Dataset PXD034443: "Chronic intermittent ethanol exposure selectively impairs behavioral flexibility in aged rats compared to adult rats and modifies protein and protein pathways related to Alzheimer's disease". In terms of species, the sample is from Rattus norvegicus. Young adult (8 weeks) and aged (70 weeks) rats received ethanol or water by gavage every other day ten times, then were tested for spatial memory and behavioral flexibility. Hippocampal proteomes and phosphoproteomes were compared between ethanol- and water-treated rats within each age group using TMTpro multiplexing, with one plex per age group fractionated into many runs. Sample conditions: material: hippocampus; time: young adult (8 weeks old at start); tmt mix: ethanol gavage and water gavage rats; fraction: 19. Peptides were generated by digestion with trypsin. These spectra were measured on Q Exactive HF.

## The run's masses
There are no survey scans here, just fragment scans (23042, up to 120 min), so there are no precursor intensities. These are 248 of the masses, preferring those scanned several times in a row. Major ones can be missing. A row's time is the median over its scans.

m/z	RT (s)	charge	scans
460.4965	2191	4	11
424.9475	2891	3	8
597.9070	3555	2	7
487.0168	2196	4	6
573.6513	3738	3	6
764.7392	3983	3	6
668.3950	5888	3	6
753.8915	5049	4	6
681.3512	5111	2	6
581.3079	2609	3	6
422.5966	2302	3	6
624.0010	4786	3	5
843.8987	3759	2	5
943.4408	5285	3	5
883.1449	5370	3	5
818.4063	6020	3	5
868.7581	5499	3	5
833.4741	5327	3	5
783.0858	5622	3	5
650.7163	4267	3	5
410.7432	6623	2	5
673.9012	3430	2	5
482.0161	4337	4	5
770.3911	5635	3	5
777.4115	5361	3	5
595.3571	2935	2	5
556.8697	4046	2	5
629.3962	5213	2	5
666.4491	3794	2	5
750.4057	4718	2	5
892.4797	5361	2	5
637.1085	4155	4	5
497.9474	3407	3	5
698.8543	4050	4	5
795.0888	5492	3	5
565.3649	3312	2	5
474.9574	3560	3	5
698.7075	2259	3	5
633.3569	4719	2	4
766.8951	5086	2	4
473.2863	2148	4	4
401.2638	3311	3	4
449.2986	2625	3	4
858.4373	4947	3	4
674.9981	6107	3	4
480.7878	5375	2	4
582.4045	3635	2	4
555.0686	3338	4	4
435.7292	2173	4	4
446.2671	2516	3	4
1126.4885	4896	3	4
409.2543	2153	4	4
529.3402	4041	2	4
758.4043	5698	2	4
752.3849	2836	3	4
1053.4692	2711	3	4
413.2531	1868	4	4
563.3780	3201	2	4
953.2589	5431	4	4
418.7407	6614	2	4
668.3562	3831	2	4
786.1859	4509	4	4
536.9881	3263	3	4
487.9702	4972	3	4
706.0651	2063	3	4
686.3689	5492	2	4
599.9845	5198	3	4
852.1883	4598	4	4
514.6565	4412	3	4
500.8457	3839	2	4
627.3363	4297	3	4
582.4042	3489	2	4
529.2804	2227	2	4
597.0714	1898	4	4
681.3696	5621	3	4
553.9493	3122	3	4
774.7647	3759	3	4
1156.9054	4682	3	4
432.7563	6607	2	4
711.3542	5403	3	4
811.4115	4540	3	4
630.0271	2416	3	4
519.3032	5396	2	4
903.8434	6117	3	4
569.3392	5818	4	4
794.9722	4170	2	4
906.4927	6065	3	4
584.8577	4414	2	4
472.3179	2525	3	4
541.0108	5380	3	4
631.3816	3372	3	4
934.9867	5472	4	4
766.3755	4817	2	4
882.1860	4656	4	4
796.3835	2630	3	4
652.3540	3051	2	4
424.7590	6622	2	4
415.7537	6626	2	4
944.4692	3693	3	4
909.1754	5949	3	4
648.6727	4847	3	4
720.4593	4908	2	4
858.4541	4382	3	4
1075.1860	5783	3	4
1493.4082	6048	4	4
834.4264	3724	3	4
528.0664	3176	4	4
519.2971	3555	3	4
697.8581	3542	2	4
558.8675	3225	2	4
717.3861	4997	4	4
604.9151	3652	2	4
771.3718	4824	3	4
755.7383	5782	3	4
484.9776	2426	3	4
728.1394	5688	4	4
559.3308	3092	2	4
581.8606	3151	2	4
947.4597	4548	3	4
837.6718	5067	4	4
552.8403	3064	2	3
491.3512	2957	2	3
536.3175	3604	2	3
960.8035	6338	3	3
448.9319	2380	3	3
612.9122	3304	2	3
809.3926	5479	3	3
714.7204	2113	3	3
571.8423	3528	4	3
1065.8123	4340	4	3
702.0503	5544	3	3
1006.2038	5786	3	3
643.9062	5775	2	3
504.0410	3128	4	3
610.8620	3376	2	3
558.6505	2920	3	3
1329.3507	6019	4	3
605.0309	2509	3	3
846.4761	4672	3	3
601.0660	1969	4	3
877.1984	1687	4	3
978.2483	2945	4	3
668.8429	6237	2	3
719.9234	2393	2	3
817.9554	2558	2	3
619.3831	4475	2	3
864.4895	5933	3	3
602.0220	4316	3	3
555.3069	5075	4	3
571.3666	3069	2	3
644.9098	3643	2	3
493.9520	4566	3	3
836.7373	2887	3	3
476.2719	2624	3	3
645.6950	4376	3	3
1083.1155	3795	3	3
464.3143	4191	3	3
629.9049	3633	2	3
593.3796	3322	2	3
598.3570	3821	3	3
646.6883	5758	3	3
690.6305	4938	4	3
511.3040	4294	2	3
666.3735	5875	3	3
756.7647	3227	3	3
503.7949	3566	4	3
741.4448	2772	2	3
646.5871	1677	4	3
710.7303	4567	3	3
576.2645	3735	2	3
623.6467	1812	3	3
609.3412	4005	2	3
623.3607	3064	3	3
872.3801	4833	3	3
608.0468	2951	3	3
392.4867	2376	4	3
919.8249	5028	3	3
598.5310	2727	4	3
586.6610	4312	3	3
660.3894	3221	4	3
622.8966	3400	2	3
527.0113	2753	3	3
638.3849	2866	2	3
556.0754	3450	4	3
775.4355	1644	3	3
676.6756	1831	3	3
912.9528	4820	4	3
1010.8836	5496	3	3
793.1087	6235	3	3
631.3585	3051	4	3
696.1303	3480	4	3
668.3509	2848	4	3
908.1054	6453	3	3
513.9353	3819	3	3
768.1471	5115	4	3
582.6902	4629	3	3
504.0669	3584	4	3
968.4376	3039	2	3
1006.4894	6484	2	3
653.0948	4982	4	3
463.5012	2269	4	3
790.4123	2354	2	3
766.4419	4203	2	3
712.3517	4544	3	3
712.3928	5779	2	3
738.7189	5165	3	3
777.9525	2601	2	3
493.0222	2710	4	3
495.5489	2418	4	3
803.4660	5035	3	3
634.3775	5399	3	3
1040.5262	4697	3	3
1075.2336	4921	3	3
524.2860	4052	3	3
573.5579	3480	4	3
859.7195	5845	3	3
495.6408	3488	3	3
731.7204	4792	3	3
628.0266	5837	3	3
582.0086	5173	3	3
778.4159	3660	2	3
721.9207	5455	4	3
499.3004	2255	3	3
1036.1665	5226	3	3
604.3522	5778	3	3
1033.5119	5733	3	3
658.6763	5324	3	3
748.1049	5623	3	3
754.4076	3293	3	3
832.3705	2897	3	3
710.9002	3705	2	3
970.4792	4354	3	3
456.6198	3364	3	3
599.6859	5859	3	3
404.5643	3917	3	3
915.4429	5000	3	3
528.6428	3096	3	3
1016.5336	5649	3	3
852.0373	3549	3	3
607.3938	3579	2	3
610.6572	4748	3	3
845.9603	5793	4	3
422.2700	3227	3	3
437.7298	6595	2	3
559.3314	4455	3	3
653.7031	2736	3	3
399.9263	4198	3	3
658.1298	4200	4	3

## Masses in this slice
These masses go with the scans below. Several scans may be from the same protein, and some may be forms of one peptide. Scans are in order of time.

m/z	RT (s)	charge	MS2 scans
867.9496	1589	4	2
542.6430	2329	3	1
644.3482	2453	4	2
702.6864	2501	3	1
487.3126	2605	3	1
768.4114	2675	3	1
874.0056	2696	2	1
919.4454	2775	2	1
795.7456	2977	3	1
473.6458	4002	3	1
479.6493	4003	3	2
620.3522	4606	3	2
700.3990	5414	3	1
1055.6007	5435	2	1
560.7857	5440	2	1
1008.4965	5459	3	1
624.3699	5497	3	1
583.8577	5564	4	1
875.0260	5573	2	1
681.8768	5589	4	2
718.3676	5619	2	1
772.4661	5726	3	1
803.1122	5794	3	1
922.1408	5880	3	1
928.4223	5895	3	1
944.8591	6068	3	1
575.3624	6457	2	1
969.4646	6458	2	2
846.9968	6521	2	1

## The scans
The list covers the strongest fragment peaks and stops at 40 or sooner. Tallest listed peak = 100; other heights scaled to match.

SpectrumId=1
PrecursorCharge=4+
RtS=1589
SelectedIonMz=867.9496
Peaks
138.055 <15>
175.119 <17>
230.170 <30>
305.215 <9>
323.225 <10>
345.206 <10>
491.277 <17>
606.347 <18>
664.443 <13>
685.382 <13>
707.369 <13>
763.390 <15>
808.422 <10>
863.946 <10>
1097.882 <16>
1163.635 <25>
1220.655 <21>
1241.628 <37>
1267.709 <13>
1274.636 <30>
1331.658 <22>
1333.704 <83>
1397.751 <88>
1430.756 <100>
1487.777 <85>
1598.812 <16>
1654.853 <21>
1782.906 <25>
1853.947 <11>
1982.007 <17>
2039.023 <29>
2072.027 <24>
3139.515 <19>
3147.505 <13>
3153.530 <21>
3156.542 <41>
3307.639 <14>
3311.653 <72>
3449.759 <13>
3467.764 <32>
Proposed peptides: no reliable match

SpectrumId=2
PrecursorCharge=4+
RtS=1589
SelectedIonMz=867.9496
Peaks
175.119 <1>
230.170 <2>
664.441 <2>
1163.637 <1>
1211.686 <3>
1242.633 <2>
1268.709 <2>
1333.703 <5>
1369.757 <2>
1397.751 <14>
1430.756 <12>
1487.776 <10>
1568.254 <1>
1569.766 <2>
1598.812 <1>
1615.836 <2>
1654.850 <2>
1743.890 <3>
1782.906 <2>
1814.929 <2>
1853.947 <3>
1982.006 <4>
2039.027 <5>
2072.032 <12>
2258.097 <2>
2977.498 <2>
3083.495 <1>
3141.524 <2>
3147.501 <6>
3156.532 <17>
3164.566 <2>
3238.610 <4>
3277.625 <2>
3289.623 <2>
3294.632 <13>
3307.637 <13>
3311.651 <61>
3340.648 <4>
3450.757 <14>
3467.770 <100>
Proposed peptides: no reliable match

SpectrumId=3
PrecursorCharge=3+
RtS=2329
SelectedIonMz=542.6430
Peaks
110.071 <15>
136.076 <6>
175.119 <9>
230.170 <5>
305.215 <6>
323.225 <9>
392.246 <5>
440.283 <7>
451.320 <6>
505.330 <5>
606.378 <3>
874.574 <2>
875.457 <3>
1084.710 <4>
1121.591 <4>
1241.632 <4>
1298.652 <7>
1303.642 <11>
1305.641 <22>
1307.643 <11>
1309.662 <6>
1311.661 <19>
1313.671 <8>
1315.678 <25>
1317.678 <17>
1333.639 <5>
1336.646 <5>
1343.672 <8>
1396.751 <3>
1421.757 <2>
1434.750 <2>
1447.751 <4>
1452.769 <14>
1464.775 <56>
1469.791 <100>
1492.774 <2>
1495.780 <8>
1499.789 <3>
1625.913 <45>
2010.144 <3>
Proposed peptides: {"[+304.2071]-SLTSAYQ[-17.0265]HK[+304.2071]": "35%", "[+304.2071]-SLTRSGSRSQSR": "5%"}
The fragments do not clearly separate these candidates.
Protein: NCK associated protein 1 like (Nckap1l, A0ABK0L3V1), if the peptide is right
Fragment ions, taking the likeliest candidate: {"451.320": "y1", "1121.591": "y7", "392.246": "b1", "505.330": "b2", "606.378": "b3", "1625.913": "prec", "110.071": "imm(H)", "136.076": "imm(Y)", "305.215": "tag ion"}

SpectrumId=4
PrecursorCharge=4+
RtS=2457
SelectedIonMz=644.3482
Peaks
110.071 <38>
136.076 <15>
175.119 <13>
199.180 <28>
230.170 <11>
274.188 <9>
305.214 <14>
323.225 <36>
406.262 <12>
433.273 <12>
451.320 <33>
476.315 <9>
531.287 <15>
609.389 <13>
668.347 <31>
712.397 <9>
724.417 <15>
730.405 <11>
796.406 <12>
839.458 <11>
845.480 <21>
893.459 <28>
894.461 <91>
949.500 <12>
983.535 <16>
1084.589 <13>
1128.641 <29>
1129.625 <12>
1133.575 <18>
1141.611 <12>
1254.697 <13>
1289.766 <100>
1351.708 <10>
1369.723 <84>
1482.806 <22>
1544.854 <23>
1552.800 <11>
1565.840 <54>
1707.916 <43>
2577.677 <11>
Proposed peptides: {"[+304.2071]-QVQNAHTGLDLTVPQHQEVR": "90%"}
Protein: HCLS1-binding protein 3 (RGD1311331_predicted, A6HAL7)
Fragment ions: {"175.119": "y1", "274.188": "y2", "531.287": "y4", "668.347": "y5", "796.406": "y6", "893.459": "y7", "433.273": "b1", "845.480": "b5", "110.071": "imm(H)", "305.214": "tag ion"}

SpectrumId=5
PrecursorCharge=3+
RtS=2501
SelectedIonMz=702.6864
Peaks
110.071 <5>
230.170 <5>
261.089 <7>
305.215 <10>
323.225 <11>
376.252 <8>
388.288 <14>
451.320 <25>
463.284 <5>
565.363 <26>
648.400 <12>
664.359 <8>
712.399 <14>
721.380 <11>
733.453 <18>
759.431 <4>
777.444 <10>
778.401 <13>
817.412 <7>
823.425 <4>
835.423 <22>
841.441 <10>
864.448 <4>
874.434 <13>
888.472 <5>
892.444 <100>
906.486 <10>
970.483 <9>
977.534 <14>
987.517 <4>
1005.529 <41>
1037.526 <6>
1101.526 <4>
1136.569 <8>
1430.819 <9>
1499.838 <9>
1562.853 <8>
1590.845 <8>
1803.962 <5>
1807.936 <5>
Proposed peptides: {"[+304.2071]-ASSGGGGGGLMEEM[+15.9949]NK[+304.2071]": "99%"}
Protein: Ena/VASP-like protein (Evl, O08719)
Fragment ions: {"451.320": "y1", "565.363": "y2", "712.399": "y3", "841.441": "y4", "970.483": "y5", "1101.526": "y6", "376.252": "b1", "463.284": "b2", "664.359": "b5", "721.380": "b6", "778.401": "b7", "835.423": "b8", "892.444": "b9", "1005.529": "b10", "1136.569": "b11", "648.400": "y3-CH4SO", "777.444": "y4-CH4SO", "823.425": "y4-H2O", "906.486": "y5-CH4SO", "1037.526": "y6-CH4SO", "817.412": "b8-H2O", "874.434": "b9-H2O", "987.517": "b10-H2O", "864.448": "a9", "977.534": "a10", "261.089": "int. ME", "305.215": "tag ion"}

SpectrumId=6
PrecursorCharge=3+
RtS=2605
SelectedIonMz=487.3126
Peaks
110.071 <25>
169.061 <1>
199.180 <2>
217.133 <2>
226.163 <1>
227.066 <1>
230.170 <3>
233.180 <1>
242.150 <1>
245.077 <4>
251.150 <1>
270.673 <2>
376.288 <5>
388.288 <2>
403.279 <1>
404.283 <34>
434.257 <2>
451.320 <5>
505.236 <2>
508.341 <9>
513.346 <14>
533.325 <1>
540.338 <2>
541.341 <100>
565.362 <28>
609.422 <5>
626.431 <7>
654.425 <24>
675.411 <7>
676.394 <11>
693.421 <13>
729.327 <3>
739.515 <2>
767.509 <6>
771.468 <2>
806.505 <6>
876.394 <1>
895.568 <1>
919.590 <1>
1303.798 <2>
Proposed peptides: {"[+304.2071]-VHLLQGGK[+304.2071]": "99%"}
Protein: Synaptotagmin-5 (Syt5, P47861)
Fragment ions: {"451.320": "y1", "226.163": "y1(2+)", "508.341": "y2", "565.362": "y3", "693.421": "y4", "806.505": "y5", "919.590": "y6", "404.283": "b1", "541.341": "b2", "654.425": "b3", "767.509": "b4", "895.568": "b5", "675.411": "y4-H2O", "676.394": "y4-NH3", "376.288": "a1", "513.346": "a2", "626.431": "a3", "739.515": "a4", "242.150": "int. LQ", "251.150": "int. HL", "110.071": "imm(H)"}

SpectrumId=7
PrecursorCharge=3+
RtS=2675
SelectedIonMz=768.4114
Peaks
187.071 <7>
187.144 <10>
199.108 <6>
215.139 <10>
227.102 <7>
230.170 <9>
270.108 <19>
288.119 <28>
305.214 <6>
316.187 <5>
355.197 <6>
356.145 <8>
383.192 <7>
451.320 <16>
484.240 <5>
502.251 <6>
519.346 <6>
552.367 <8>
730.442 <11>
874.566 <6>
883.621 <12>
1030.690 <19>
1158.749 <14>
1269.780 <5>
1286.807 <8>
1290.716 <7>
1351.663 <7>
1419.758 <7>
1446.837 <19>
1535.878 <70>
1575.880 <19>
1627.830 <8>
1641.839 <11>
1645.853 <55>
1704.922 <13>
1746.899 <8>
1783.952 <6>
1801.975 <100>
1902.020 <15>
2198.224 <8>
Proposed peptides: {"ADTLTPEEC[+57.0215]QQFK[+304.2071]K[+304.2071]": "99%"}
Protein: Septin-7 (Septin7, Q9WVC0)
Fragment ions: {"451.320": "y1", "883.621": "y2", "1030.690": "y3", "1158.749": "y4", "1286.807": "y5", "1446.837": "y6", "1575.880": "y7", "1704.922": "y8", "1801.975": "y9", "187.071": "b2", "288.119": "b3", "502.251": "b5", "1269.780": "y5-NH3", "1783.952": "y9-H2O", "270.108": "b3-H2O", "383.192": "b4-H2O", "484.240": "b5-H2O", "187.144": "int. TL-CO", "199.108": "int. TP", "215.139": "int. TL", "227.102": "int. PE", "316.187": "int. TLT", "356.145": "int. PEE", "305.214": "tag ion"}

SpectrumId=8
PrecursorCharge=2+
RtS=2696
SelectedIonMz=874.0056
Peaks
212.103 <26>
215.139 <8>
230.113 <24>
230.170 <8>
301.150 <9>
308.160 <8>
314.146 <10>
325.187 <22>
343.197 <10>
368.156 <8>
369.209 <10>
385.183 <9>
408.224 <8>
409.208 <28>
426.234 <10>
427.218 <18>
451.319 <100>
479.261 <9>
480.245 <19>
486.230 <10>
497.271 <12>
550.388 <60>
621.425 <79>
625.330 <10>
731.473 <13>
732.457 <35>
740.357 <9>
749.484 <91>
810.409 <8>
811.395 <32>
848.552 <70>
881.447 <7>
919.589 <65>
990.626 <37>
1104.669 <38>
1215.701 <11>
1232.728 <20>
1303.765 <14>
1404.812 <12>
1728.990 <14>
Proposed peptides: {"QTITAQNAAVQAVK[+304.2071]": "99%"}
Protein: MICOS complex subunit Mic60 (Immt, Q3KR86)
Fragment ions: {"451.319": "y1", "550.388": "y2", "621.425": "y3", "749.484": "y4", "848.552": "y5", "919.589": "y6", "990.626": "y7", "1104.669": "y8", "1232.728": "y9", "1303.765": "y10", "1404.812": "y11", "230.113": "b2", "343.197": "b3", "731.473": "y4-H2O", "732.457": "y4-NH3", "1215.701": "y9-NH3", "212.103": "b2-H2O", "325.187": "b3-H2O", "426.234": "b4-H2O", "427.218": "b4-NH3", "497.271": "b5-H2O", "625.330": "b6-H2O", "740.357": "b7-NH3", "810.409": "b8-H2O", "811.395": "b8-NH3", "881.447": "b9-H2O", "215.139": "int. TI", "301.150": "int. TAQ", "314.146": "int. AQN", "385.183": "int. AQNA"}

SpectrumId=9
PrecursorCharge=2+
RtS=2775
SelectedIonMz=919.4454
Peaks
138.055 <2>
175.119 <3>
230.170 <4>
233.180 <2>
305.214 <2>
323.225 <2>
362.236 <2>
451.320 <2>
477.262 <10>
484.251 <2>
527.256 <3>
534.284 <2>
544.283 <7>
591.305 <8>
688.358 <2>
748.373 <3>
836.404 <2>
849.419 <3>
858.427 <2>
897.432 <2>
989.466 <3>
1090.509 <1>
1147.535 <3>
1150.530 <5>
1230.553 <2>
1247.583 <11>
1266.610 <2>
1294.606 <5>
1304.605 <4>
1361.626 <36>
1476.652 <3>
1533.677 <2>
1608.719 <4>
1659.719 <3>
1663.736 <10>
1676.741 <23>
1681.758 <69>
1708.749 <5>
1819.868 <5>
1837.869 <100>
Proposed peptides: {"[+304.2071]-GDGGPP[+15.9949]GMTGFP[+15.9949]GAAGR": "70%"}
Protein: Collagen alpha-2(I) chain (Col1a2, P02466), if the peptide is right
Fragment ions: {"175.119": "y1", "544.283": "y6", "748.373": "y8", "849.419": "y9", "1150.530": "y12", "1247.583": "y13", "1304.605": "y14", "1361.626": "y15", "1476.652": "y16", "362.236": "b1", "477.262": "b2", "534.284": "b3", "591.305": "b4", "688.358": "b5", "858.427": "b7", "989.466": "b8", "1090.509": "b9", "1147.535": "b10", "1294.606": "b11", "527.256": "y6-NH3", "1230.553": "y13-NH3", "1266.610": "a11", "1837.869": "prec", "305.214": "tag ion"}

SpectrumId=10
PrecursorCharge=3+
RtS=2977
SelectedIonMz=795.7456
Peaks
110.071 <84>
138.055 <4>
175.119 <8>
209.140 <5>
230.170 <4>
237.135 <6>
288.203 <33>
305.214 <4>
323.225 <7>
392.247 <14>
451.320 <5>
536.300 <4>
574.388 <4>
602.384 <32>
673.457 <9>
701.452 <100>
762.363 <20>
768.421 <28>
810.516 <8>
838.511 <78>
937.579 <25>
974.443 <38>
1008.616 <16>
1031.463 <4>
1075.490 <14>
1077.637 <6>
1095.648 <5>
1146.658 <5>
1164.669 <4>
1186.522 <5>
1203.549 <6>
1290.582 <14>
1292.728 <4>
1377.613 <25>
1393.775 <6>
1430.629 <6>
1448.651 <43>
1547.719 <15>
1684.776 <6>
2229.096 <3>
Proposed peptides: {"[+304.2071]-SPLVHVASSQTPDTEEDLR": "99%"}
Protein: GPRIN family member 3 (Gprin3, A0ABK0LZG4)
Fragment ions: {"175.119": "y1", "288.203": "y2", "762.363": "y6", "974.443": "y8", "1075.490": "y9", "1203.549": "y10", "1290.582": "y11", "1377.613": "y12", "1448.651": "y13", "1547.719": "y14", "1684.776": "y15", "392.247": "b1", "602.384": "b3", "701.452": "b4", "838.511": "b5", "937.579": "b6", "1008.616": "b7", "1095.648": "b8", "1186.522": "y10-NH3", "1430.629": "y13-H2O", "1077.637": "b8-H2O", "1164.669": "b9-H2O", "1292.728": "b10-H2O", "1393.775": "b11-H2O", "574.388": "a3", "673.457": "a4", "810.516": "a5", "209.140": "int. VH-CO", "237.135": "int. VH", "110.071": "imm(H)", "305.214": "tag ion"}

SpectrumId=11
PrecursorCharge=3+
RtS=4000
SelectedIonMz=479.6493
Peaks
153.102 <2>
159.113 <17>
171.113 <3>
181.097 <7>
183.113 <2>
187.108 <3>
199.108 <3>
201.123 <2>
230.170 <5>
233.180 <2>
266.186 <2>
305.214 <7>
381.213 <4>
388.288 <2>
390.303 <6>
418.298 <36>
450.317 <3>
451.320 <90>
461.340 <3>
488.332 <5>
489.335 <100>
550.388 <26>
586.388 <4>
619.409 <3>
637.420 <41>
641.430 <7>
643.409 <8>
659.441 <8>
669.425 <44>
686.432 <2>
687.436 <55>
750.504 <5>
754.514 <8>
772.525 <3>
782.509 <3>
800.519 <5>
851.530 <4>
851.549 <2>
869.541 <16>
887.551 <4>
Proposed peptides: {"[+304.2071]-LAPTLSVK[+304.2071]": "99%"}
Protein: Transaldolase (Taldo1, Q9EQS0)
Fragment ions: {"451.320": "y1", "550.388": "y2", "637.420": "y3", "750.504": "y4", "851.549": "y5", "418.298": "b1", "489.335": "b2", "586.388": "b3", "687.436": "b4", "800.519": "b5", "887.551": "b6", "619.409": "y3-H2O", "669.425": "b4-H2O", "782.509": "b5-H2O", "869.541": "b6-H2O", "390.303": "a1", "461.340": "a2", "659.441": "a4", "772.525": "a5", "159.113": "int. SV-CO", "171.113": "int. PT-CO", "181.097": "int. PT-H2O", "183.113": "int. LS-H2O", "187.108": "int. SV", "199.108": "int. PT", "201.123": "int. LS", "305.214": "tag ion"}

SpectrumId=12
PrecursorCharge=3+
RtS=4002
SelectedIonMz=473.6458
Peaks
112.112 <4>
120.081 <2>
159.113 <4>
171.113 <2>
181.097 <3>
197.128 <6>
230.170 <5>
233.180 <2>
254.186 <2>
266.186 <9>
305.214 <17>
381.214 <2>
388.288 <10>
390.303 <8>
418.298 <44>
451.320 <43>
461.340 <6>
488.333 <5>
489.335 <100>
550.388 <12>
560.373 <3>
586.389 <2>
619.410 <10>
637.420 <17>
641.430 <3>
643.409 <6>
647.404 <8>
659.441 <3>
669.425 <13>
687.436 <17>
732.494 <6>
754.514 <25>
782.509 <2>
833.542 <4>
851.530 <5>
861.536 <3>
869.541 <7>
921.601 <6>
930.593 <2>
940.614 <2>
Proposed peptides: {"[+304.2071]-LAPTLS[-18.0106]VK[+304.2071]": "45%", "[+304.2071]-LAPT[-18.0106]LSVK[+304.2071]": "5%"}
These differ only in where the modification sits.
Protein: Transaldolase (Taldo1, Q9EQS0), if the peptide is right
Fragment ions, taking the likeliest candidate: {"451.320": "y1", "550.388": "y2", "619.410": "y3", "732.494": "y4", "833.542": "y5", "930.593": "y6", "418.298": "b1", "489.335": "b2", "586.389": "b3", "687.436": "b4", "869.541": "b6", "669.425": "b4-H2O", "782.509": "b5-H2O", "851.530": "b6-H2O", "390.303": "a1", "461.340": "a2", "659.441": "a4", "381.214": "int. PTLS[-18.0106]", "305.214": "tag ion"}

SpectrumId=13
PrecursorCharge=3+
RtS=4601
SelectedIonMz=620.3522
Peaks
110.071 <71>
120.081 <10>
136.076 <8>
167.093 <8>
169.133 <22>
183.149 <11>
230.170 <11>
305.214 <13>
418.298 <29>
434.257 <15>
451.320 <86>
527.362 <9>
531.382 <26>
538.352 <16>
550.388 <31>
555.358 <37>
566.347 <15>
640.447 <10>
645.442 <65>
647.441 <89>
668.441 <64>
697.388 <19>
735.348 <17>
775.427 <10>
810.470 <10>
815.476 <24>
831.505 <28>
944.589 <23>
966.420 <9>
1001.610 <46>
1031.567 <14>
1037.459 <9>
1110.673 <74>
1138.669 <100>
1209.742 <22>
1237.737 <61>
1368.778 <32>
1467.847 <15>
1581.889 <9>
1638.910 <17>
Proposed peptides: {"[+304.2071]-LHLM[+15.9949]FSLMDK[+304.2071]": "99%"}
Protein: Cullin-5 (Cul5, Q9JJ31)
Fragment ions: {"451.320": "y1", "566.347": "y2", "697.388": "y3", "810.470": "y4", "418.298": "b1", "555.358": "b2", "668.441": "b3", "815.476": "b4", "1031.567": "b6-H2O", "527.362": "a2", "640.447": "a3", "110.071": "imm(H)", "120.081": "imm(F)", "305.214": "tag ion"}

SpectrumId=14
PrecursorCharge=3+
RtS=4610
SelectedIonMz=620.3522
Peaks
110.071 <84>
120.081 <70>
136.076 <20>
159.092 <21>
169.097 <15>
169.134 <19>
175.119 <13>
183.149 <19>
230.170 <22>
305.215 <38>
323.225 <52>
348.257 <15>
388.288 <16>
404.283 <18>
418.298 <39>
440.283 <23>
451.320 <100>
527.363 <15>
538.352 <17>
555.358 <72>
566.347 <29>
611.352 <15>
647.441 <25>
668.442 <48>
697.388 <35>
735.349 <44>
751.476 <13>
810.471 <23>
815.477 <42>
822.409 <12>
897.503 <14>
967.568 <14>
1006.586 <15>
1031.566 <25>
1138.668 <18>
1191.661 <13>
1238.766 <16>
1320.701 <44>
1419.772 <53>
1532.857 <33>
Same precursor as scan 13 and at about the same time. The peaks in common include scan 13's b1, b2, b3, b4, y1, y2, y3 and y4.
Proposed peptides: {"[+304.2071]-LHLM[+15.9949]FSLMDK[+304.2071]": "99%"}
Protein: Cullin-5 (Cul5, Q9JJ31)
Fragment ions: {"451.320": "y1", "566.347": "y2", "697.388": "y3", "810.471": "y4", "897.503": "y5", "418.298": "b1", "555.358": "b2", "668.442": "b3", "815.477": "b4", "751.476": "b4-CH4SO", "1031.566": "b6-H2O", "527.363": "a2", "110.071": "imm(H)", "120.081": "imm(F)", "305.215": "tag ion"}

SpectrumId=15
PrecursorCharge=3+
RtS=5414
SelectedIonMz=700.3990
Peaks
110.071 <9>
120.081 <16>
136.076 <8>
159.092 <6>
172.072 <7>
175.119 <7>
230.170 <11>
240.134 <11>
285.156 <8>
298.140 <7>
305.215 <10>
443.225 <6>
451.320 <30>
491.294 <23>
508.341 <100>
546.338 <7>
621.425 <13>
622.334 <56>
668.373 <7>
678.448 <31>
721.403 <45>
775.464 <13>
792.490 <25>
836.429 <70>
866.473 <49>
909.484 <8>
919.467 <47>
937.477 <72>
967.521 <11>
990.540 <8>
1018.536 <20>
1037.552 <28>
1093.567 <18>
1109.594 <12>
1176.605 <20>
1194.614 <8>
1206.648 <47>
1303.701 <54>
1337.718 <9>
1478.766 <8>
Proposed peptides: {"[+304.2071]-WMVDTVGTLNGLGK[+304.2071]": "99%"}
Protein: Solute carrier family 7, member 14 (Slc7a14, D3ZSU3)
Fragment ions: {"451.320": "y1", "508.341": "y2", "621.425": "y3", "678.448": "y4", "792.490": "y5", "491.294": "b1", "622.334": "b2", "721.403": "b3", "836.429": "b4", "937.477": "b5", "1093.567": "b7", "1194.614": "b8", "1478.766": "b11", "775.464": "y5-NH3", "919.467": "b5-H2O", "1018.536": "b6-H2O", "1176.605": "b8-H2O", "909.484": "a5", "172.072": "int. NG", "285.156": "int. LNG", "159.092": "imm(W)", "305.215": "tag ion"}

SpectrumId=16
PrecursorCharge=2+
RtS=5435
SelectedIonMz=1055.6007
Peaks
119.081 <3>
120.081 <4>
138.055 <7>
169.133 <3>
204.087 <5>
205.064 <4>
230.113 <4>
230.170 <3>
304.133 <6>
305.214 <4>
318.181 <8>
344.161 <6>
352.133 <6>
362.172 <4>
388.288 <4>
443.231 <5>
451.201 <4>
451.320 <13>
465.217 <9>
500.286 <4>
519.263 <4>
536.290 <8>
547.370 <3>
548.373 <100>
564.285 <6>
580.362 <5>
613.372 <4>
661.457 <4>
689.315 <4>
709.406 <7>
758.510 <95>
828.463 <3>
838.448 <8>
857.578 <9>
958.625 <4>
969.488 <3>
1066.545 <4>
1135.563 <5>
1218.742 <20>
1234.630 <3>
Proposed peptides: {"LFGM[+15.9949]VLGSAPYTVPLPK[+304.2071]": "99%"}
Protein: MICOS complex subunit Mic60 (Immt, Q3KR86)
Fragment ions: {"451.320": "y1", "548.373": "y2", "661.457": "y3", "758.510": "y4", "857.578": "y5", "958.625": "y6", "1218.742": "y8", "318.181": "b3", "465.217": "b4", "564.285": "b5", "500.286": "b5-CH4SO", "613.372": "b6-CH4SO", "828.463": "b9-CH4SO", "536.290": "a5", "205.064": "int. GM[+15.9949]", "304.133": "int. GM[+15.9949]V", "344.161": "int. PYT-H2O", "352.133": "int. FGM[+15.9949]", "362.172": "int. PYT", "451.201": "int. FGM[+15.9949]V", "120.081": "imm(F)", "305.214": "tag ion"}

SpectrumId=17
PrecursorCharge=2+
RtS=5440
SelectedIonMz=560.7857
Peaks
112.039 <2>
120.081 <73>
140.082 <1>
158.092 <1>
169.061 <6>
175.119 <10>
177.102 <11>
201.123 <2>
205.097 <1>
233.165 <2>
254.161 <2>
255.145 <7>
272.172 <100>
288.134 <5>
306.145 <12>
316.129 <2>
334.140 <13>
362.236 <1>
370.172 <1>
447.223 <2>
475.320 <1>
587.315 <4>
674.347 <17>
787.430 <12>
Proposed peptides: {"[+42.0106]-SGFLSSLDPR": "99%"}
Protein: Solute carrier family 7, member 14 (Slc7a14, D3ZSU3)
Fragment ions: {"175.119": "y1", "272.172": "y2", "587.315": "y5", "674.347": "y6", "787.430": "y7", "334.140": "b3", "447.223": "b4", "158.092": "y1-NH3", "254.161": "y2-H2O", "255.145": "y2-NH3", "370.172": "y3-NH3", "169.061": "b2-H2O", "316.129": "b3-H2O", "306.145": "a3", "177.102": "int. GF-CO", "201.123": "int. LS", "205.097": "int. GF", "120.081": "imm(F)"}

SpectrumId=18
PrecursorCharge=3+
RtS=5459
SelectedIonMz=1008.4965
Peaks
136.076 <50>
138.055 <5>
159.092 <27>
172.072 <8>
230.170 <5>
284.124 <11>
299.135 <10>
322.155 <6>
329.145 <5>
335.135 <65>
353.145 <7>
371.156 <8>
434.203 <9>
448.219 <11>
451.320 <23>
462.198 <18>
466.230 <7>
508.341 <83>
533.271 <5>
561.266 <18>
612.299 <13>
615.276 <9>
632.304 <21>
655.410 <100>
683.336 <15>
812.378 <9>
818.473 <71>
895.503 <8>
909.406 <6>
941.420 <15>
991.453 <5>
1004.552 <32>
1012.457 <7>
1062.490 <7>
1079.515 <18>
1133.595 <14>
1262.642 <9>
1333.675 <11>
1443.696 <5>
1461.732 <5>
Proposed peptides: {"NGYIPSNYVAPADSIQAEEWYFGK[+304.2071]": "99%"}
Protein: Tyrosine-protein kinase Yes (Yes1, F1LM93)
Fragment ions: {"451.320": "y1", "508.341": "y2", "655.410": "y3", "818.473": "y4", "1004.552": "y5", "1133.595": "y6", "1262.642": "y7", "1333.675": "y8", "1461.732": "y9", "172.072": "b2", "335.135": "b3", "448.219": "b4", "632.304": "b6", "909.406": "b8", "1079.515": "b10", "615.276": "b6-NH3", "991.453": "b9-NH3", "1062.490": "b10-NH3", "284.124": "int. PAD", "299.135": "int. PSN", "329.145": "int. QAE", "371.156": "int. PADS", "462.198": "int. PSNY", "561.266": "int. PSNYV", "612.299": "int. PADSIQ", "136.076": "imm(Y)", "159.092": "imm(W)"}

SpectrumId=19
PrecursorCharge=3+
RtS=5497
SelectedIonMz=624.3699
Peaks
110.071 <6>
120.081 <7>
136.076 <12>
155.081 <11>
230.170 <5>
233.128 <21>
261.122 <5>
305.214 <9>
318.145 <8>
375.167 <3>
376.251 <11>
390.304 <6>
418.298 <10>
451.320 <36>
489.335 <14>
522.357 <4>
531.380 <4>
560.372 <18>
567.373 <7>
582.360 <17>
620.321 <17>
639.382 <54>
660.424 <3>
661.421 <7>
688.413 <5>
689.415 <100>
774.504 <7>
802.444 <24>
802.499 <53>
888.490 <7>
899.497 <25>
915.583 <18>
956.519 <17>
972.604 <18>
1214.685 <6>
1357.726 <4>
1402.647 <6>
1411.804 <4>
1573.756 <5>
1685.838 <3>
Proposed peptides: {"[+304.2071]-ALAEILGPYGMK[+304.2071]": "99%"}
Protein: NCK associated protein 1 like (Nckap1l, A0ABK0L3V1)
Fragment ions: {"451.320": "y1", "582.360": "y2", "639.382": "y3", "802.444": "y4", "899.497": "y5", "956.519": "y6", "376.251": "b1", "489.335": "b2", "560.372": "b3", "689.415": "b4", "802.499": "b5", "915.583": "b6", "972.604": "b7", "661.421": "a4", "774.504": "a5", "155.081": "int. GP", "233.128": "int. PY-CO", "261.122": "int. PY", "318.145": "int. GPY", "375.167": "int. GPYG", "136.076": "imm(Y)", "305.214": "tag ion"}

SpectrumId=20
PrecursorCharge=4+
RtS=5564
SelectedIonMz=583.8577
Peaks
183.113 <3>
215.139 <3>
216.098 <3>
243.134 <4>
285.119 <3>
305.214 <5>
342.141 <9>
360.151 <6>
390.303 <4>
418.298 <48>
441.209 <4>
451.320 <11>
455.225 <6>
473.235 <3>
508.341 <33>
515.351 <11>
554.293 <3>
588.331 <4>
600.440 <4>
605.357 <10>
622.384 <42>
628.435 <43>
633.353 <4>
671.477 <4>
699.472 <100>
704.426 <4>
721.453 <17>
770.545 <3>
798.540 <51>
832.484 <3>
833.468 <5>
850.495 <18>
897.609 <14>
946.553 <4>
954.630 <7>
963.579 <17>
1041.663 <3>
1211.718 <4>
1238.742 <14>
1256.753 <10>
Proposed peptides: {"[+304.2071]-LPLAVVGSNTIIEVNGK[+304.2071]": "99%"}
Protein: Septin-7 (Septin7, Q9WVC0)
Fragment ions: {"451.320": "y1", "508.341": "y2", "622.384": "y3", "721.453": "y4", "850.495": "y5", "963.579": "y6", "418.298": "b1", "515.351": "b2", "628.435": "b3", "699.472": "b4", "798.540": "b5", "897.609": "b6", "954.630": "b7", "1041.663": "b8", "1256.753": "b10", "605.357": "y3-NH3", "704.426": "y4-NH3", "832.484": "y5-H2O", "833.468": "y5-NH3", "946.553": "y6-NH3", "1238.742": "b10-H2O", "390.303": "a1", "600.440": "a3", "671.477": "a4", "770.545": "a5", "215.139": "int. TI", "216.098": "int. NT", "243.134": "int. IE", "360.151": "int. GSNT", "305.214": "tag ion"}

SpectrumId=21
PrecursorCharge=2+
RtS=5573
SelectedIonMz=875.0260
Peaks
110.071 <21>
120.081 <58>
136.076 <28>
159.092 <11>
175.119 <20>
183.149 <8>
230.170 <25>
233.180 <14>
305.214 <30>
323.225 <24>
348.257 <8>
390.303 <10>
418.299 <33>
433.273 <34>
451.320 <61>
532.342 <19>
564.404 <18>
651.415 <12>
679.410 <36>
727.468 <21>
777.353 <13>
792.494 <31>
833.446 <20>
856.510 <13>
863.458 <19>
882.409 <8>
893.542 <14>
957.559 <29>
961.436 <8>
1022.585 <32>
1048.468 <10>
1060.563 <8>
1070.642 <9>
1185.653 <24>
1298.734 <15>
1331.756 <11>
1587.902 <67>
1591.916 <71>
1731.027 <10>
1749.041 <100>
Proposed peptides: {"[+304.2071]-LNFITEYIK[+304.2071]": "99%"}
Protein: LIM domain kinase 1 (Limk1, P53669)
Fragment ions: {"451.320": "y1", "564.404": "y2", "727.468": "y3", "856.510": "y4", "957.559": "y5", "1070.642": "y6", "1331.756": "y8", "418.299": "b1", "532.342": "b2", "679.410": "b3", "792.494": "b4", "893.542": "b5", "1022.585": "b6", "1185.653": "b7", "1298.734": "b8", "390.303": "a1", "651.415": "a3", "1749.041": "prec", "120.081": "imm(F)", "136.076": "imm(Y)", "305.214": "tag ion"}

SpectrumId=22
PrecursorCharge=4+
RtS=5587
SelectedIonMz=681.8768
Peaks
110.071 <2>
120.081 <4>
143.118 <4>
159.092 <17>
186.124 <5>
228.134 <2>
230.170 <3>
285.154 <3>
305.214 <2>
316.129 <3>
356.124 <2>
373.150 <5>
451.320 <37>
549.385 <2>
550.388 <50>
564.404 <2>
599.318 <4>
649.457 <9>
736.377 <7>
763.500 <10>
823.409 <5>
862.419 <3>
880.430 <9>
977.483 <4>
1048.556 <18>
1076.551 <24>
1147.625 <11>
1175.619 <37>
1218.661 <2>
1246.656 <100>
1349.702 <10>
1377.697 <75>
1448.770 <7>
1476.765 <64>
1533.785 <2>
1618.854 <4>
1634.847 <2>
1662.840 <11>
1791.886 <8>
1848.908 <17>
Proposed peptides: {"[+304.2071]-YMHSGPVVAMVWEGLNVVK[+304.2071]": "99%"}
Protein: Nucleoside diphosphate kinase A (Nme1, Q05982)
Fragment ions: {"451.320": "y1", "550.388": "y2", "649.457": "y3", "763.500": "y4", "599.318": "b2", "736.377": "b3", "823.409": "b4", "880.430": "b5", "977.483": "b6", "1076.551": "b7", "1175.619": "b8", "1246.656": "b9", "1377.697": "b10", "1476.765": "b11", "1662.840": "b12", "1791.886": "b13", "1848.908": "b14", "862.419": "b5-H2O", "1048.556": "a7", "1147.625": "a8", "1218.661": "a9", "1349.702": "a10", "1448.770": "a11", "1634.847": "a12", "228.134": "int. LN", "285.154": "int. GLN", "316.129": "int. WE", "373.150": "int. WEG", "110.071": "imm(H)", "159.092": "imm(W)", "305.214": "tag ion"}

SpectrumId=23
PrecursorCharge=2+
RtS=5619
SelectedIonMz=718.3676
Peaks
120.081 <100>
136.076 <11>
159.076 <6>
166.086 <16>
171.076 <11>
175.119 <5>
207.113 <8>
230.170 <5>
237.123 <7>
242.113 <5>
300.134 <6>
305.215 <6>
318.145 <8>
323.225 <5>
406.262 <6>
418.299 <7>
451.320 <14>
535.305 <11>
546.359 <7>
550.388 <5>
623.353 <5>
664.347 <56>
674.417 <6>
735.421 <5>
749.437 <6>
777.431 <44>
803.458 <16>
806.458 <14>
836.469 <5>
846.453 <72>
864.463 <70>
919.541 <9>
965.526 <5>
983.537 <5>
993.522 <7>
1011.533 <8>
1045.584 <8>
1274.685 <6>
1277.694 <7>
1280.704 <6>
Proposed peptides: {"[+304.2071]-TEELSFTSAF": "99%"}
Protein: Protein arginine methyltransferase 8 (Prmt8, A0ABK0M8P3)
Fragment ions: {"166.086": "y1", "237.123": "y2", "406.262": "b1", "535.305": "b2", "664.347": "b3", "777.431": "b4", "864.463": "b5", "1011.533": "b6", "846.453": "b5-H2O", "993.522": "b6-H2O", "749.437": "a4", "836.469": "a5", "983.537": "a6", "159.076": "int. SA", "120.081": "imm(F)", "305.215": "tag ion"}

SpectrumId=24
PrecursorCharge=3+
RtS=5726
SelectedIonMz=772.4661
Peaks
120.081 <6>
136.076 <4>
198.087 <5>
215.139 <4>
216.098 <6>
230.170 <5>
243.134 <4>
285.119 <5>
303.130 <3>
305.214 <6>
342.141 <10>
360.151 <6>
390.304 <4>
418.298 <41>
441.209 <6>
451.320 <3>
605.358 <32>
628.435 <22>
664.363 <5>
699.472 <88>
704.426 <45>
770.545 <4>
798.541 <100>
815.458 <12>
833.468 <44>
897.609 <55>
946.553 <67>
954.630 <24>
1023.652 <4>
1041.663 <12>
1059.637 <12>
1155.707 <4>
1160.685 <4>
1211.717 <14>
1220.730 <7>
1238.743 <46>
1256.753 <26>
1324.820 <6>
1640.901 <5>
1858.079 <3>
Against scan 20, the neutral mass is about 17.03 Da lighter. Recurring here: that scan's b3, b4, b5, b6, b7, b8, b10 and y1. Shifted by that mass: that scan's y3 to 605.358, y4 to 704.426, y5 to 833.468, y6 to 946.553.
Proposed peptides: {"[+304.2071]-LPLAVVGSNTIIEVN[-17.0265]GK[+304.2071]": "75%"}
Protein: Septin-7 (Septin7, Q9WVC0), if the peptide is right
Fragment ions: {"451.320": "y1", "605.358": "y3", "704.426": "y4", "833.468": "y5", "946.553": "y6", "1059.637": "y7", "1160.685": "y8", "418.298": "b1", "628.435": "b3", "699.472": "b4", "798.541": "b5", "897.609": "b6", "954.630": "b7", "1041.663": "b8", "1155.707": "b9", "1256.753": "b10", "815.458": "y5-H2O", "1023.652": "b8-H2O", "1238.743": "b10-H2O", "390.304": "a1", "770.545": "a5", "198.087": "int. NT-H2O", "215.139": "int. TI", "216.098": "int. NT", "243.134": "int. IE", "285.119": "int. SNT-H2O", "303.130": "int. SNT", "360.151": "int. GSNT", "305.214": "tag ion"}

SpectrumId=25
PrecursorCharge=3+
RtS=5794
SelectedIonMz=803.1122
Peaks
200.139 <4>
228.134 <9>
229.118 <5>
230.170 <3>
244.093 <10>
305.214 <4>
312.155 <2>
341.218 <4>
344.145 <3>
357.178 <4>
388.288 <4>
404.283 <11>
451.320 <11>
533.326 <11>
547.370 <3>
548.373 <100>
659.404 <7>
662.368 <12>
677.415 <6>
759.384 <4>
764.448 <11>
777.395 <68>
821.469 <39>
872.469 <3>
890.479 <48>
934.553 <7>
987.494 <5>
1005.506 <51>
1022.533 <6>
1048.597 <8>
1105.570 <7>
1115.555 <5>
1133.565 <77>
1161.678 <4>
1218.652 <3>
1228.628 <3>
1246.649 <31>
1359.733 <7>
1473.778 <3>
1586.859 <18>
Proposed peptides: {"[+304.2071]-VEEDLDQILNLGSEPK[+304.2071]": "99%"}
Protein: HCLS1-binding protein 3 (RGD1311331_predicted, A6HAL7)
Fragment ions: {"451.320": "y1", "548.373": "y2", "677.415": "y3", "764.448": "y4", "821.469": "y5", "934.553": "y6", "1048.597": "y7", "1161.678": "y8", "404.283": "b1", "533.326": "b2", "662.368": "b3", "777.395": "b4", "890.479": "b5", "1005.506": "b6", "1133.565": "b7", "1246.649": "b8", "1359.733": "b9", "1473.778": "b10", "1586.859": "b11", "659.404": "y3-H2O", "759.384": "b4-H2O", "872.469": "b5-H2O", "987.494": "b6-H2O", "1115.555": "b7-H2O", "1228.628": "b8-H2O", "1105.570": "a7", "1218.652": "a8", "200.139": "int. LN-CO", "228.134": "int. LN", "229.118": "int. DL", "244.093": "int. DQ", "341.218": "int. ILN", "344.145": "int. DLD", "357.178": "int. LDQ", "305.214": "tag ion"}

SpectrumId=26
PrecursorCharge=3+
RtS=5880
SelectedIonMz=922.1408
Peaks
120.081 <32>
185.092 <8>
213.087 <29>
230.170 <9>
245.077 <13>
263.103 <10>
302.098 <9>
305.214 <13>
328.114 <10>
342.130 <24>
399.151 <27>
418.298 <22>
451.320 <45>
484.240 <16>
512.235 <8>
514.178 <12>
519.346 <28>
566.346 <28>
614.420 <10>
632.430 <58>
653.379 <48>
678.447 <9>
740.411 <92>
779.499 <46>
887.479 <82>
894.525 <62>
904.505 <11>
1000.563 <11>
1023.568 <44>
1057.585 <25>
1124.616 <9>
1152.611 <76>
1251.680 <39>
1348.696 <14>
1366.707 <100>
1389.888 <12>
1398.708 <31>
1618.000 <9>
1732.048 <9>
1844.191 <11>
Proposed peptides: {"[+304.2071]-LTIFDEEVDPDEGLFSSDK[+304.2071]": "99%"}
Protein: HCLS1-binding protein 3 (RGD1311331_predicted, A6HAL7)
Fragment ions: {"451.320": "y1", "566.346": "y2", "653.379": "y3", "740.411": "y4", "887.479": "y5", "1000.563": "y6", "1057.585": "y7", "1398.708": "y10", "418.298": "b1", "519.346": "b2", "632.430": "b3", "779.499": "b4", "894.525": "b5", "1023.568": "b6", "1152.611": "b7", "1251.680": "b8", "1366.707": "b9", "614.420": "b3-H2O", "1348.696": "b9-H2O", "1124.616": "a7", "185.092": "int. DP-CO", "213.087": "int. DP", "245.077": "int. DE", "263.103": "int. FD", "302.098": "int. DEG", "328.114": "int. DPD", "342.130": "int. PDE", "399.151": "int. PDEG", "512.235": "int. PDEGL", "120.081": "imm(F)", "305.214": "tag ion"}

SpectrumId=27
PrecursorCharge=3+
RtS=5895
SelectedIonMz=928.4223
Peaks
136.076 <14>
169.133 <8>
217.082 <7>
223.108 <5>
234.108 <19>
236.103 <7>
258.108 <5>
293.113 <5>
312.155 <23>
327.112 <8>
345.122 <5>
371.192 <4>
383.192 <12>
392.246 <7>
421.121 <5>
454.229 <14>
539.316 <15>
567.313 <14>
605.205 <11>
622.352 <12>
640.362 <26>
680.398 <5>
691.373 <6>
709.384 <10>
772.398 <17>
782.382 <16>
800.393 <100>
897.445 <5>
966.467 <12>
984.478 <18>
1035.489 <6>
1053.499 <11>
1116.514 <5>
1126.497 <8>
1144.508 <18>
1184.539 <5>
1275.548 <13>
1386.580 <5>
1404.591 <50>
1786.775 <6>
Proposed peptides: {"[+304.2071]-SFTC[+57.0215]PSC[+57.0215]MEPVDAALLSSYETN": "99%"}
Protein: RING finger protein 11 (Rnf11, A6JYZ1)
Fragment ions: {"234.108": "y2", "392.246": "b1", "539.316": "b2", "640.362": "b3", "800.393": "b4", "897.445": "b5", "984.478": "b6", "1144.508": "b7", "1275.548": "b8", "1404.591": "b9", "1786.775": "b13", "217.082": "y2-NH3", "622.352": "b3-H2O", "782.382": "b4-H2O", "966.467": "b6-H2O", "1126.497": "b7-H2O", "1386.580": "b9-H2O", "772.398": "a4", "1116.514": "a7", "258.108": "int. DAA", "293.113": "int. YE", "312.155": "int. PVD", "327.112": "int. C[+57.0215]PS-H2O", "345.122": "int. C[+57.0215]PS", "371.192": "int. DAAL", "383.192": "int. PVDA", "421.121": "int. C[+57.0215]ME", "454.229": "int. PVDAA", "567.313": "int. PVDAAL", "605.205": "int. PSC[+57.0215]ME", "136.076": "imm(Y)"}

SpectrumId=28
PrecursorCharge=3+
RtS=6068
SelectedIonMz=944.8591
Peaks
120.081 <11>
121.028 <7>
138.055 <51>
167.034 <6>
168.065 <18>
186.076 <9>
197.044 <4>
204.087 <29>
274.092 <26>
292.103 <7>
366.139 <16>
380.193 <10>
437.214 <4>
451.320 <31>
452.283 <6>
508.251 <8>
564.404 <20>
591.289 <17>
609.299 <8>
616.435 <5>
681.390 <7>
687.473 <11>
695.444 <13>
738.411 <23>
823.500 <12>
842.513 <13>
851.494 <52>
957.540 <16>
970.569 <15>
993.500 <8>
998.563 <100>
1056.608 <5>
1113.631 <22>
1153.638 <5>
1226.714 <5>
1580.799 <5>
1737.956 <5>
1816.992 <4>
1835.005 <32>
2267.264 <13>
Proposed peptides: {"[+304.2071]-FTQGLFPPGQGATIGVDFMIK[+304.2071]": "99%"}
Protein: Ras-related protein Rab-30 (Rab30, A6I665)
Fragment ions: {"451.320": "y1", "564.404": "y2", "695.444": "y3", "842.513": "y4", "957.540": "y5", "1056.608": "y6", "1113.631": "y7", "1226.714": "y8", "1737.956": "y14", "1835.005": "y15", "452.283": "b1", "681.390": "b3", "738.411": "b4", "851.494": "b5", "998.563": "b6", "1816.992": "y15-H2O", "823.500": "a5", "970.569": "a6", "380.193": "int. PPGQ", "437.214": "int. PPGQG", "508.251": "int. PPGQGA", "120.081": "imm(F)"}

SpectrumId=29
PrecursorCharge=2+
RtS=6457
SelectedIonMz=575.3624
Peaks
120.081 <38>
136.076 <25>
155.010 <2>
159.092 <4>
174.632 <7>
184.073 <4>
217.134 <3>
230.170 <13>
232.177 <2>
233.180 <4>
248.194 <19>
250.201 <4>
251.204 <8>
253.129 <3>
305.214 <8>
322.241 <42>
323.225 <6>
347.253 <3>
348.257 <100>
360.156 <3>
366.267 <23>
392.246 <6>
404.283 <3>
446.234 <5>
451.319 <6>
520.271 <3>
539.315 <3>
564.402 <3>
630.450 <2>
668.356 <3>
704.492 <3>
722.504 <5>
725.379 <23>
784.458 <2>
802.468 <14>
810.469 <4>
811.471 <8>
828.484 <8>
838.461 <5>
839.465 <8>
Proposed peptides: no peptide assigned

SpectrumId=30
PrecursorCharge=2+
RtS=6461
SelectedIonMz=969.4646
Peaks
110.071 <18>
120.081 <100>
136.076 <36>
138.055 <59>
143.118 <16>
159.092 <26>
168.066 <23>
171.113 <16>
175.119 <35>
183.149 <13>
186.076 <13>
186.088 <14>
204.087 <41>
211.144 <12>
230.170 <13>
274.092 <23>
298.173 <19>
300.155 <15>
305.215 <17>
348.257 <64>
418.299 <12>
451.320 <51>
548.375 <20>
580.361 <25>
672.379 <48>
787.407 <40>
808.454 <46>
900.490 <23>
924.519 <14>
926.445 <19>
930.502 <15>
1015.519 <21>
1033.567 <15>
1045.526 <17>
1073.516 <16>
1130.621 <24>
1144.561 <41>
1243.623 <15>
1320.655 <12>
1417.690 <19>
Proposed peptides: unidentified

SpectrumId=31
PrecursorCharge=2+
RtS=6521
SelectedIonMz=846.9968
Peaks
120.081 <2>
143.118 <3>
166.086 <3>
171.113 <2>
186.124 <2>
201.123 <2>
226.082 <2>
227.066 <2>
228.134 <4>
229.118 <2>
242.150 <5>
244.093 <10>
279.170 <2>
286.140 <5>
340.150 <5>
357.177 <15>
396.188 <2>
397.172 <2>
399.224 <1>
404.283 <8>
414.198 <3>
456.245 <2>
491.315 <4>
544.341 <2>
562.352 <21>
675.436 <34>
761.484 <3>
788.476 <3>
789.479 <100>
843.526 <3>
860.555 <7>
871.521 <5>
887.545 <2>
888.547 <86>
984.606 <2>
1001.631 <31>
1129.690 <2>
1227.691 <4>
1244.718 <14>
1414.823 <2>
Proposed peptides: {"[+304.2071]-VSALNVLQDLGLF": "99%"}
Protein: Electrogenic aspartate/glutamate antiporter SLC25A12, mitochondrial (Slc25a12, F1LX07)
Fragment ions: {"166.086": "y1", "279.170": "y2", "404.283": "b1", "491.315": "b2", "562.352": "b3", "675.436": "b4", "789.479": "b5", "888.547": "b6", "1001.631": "b7", "1129.690": "b8", "1244.718": "b9", "1414.823": "b11", "544.341": "b3-H2O", "871.521": "b6-NH3", "984.606": "b7-NH3", "1227.691": "b9-NH3", "761.484": "a5", "860.555": "a6", "143.118": "int. LG-CO", "171.113": "int. LG", "201.123": "int. DL-CO", "228.134": "int. LN", "229.118": "int. DL", "242.150": "int. LQ", "244.093": "int. QD", "286.140": "int. DLG", "357.177": "int. LQD", "399.224": "int. DLGL", "414.198": "int. QDLG", "456.245": "int. VLQD", "120.081": "imm(F)"}

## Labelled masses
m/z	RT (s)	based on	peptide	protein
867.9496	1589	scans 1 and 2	unlabelled	-
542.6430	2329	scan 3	[+304.2071]-SLTSAYQ[-17.0265]HK[+304.2071] (only a guess)	Nckap1l, if the peptide is right
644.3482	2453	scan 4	[+304.2071]-QVQNAHTGLDLTVPQHQEVR	HCLS1-binding protein 3 (A6HAL7)
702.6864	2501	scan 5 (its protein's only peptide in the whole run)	[+304.2071]-ASSGGGGGGLMEEM[+15.9949]NK[+304.2071]	Evl (rests on one peptide)
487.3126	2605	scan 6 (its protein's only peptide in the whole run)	[+304.2071]-VHLLQGGK[+304.2071]	Syt5 (rests on one peptide)
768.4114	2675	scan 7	ADTLTPEEC[+57.0215]QQFK[+304.2071]K[+304.2071]	Septin7
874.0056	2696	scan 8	QTITAQNAAVQAVK[+304.2071]	Immt
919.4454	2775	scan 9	[+304.2071]-GDGGPP[+15.9949]GMTGFP[+15.9949]GAAGR (uncertain)	Col1a2, if the peptide is right
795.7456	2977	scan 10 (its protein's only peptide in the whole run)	[+304.2071]-SPLVHVASSQTPDTEEDLR	Gprin3 (rests on one peptide)
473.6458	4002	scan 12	[+304.2071]-LAPTLS[-18.0106]VK[+304.2071] (only a guess)	Taldo1, if the peptide is right
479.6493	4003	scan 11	[+304.2071]-LAPTLSVK[+304.2071]	Taldo1
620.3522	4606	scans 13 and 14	[+304.2071]-LHLM[+15.9949]FSLMDK[+304.2071]	Cul5
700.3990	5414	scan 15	[+304.2071]-WMVDTVGTLNGLGK[+304.2071]	Slc7a14
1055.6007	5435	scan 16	LFGM[+15.9949]VLGSAPYTVPLPK[+304.2071]	Immt
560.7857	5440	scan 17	[+42.0106]-SGFLSSLDPR	Slc7a14
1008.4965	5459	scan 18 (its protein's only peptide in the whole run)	NGYIPSNYVAPADSIQAEEWYFGK[+304.2071]	Yes1 (rests on one peptide)
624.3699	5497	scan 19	[+304.2071]-ALAEILGPYGMK[+304.2071]	Nckap1l
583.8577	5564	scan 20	[+304.2071]-LPLAVVGSNTIIEVNGK[+304.2071]	Septin7
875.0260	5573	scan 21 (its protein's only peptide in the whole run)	[+304.2071]-LNFITEYIK[+304.2071]	Limk1 (rests on one peptide)
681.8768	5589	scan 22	[+304.2071]-YMHSGPVVAMVWEGLNVVK[+304.2071]	Nme1
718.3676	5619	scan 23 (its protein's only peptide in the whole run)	[+304.2071]-TEELSFTSAF	Prmt8 (rests on one peptide)
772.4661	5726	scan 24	[+304.2071]-LPLAVVGSNTIIEVN[-17.0265]GK[+304.2071] (uncertain)	Septin7, if the peptide is right
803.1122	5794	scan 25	[+304.2071]-VEEDLDQILNLGSEPK[+304.2071]	HCLS1-binding protein 3 (A6HAL7)
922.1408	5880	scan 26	[+304.2071]-LTIFDEEVDPDEGLFSSDK[+304.2071]	HCLS1-binding protein 3 (A6HAL7)
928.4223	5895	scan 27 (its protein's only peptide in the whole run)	[+304.2071]-SFTC[+57.0215]PSC[+57.0215]MEPVDAALLSSYETN	Rnf11 (rests on one peptide)
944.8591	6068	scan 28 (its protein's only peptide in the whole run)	[+304.2071]-FTQGLFPPGQGATIGVDFMIK[+304.2071]	Rab30 (rests on one peptide)
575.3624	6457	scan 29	unlabelled	-
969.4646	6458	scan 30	unlabelled	-
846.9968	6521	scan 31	[+304.2071]-VSALNVLQDLGLF	Slc25a12

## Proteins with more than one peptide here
- Scans 4, 25 and 26: 3 peptides of HCLS1-binding protein 3 (RGD1311331_predicted, A6HAL7). These scans cover residues 12-31, 229-247 and 307-322 of its 395 residues.
- Scans 7 and 20: 2 peptides of Septin-7 (Septin7, Q9WVC0). These scans cover residues 195-208 and 243-259 of its 436 residues. Scan 24 may belong here too.
- Scans 8 and 16: 2 peptides of MICOS complex subunit Mic60 (Immt, Q3KR86). These scans cover residues 85-101 and 189-202 of its 609 residues.
- Scans 15 and 17: 2 peptides of Solute carrier family 7, member 14 (Slc7a14, D3ZSU3). These scans cover residues 2-11 and 169-182 of its 771 residues.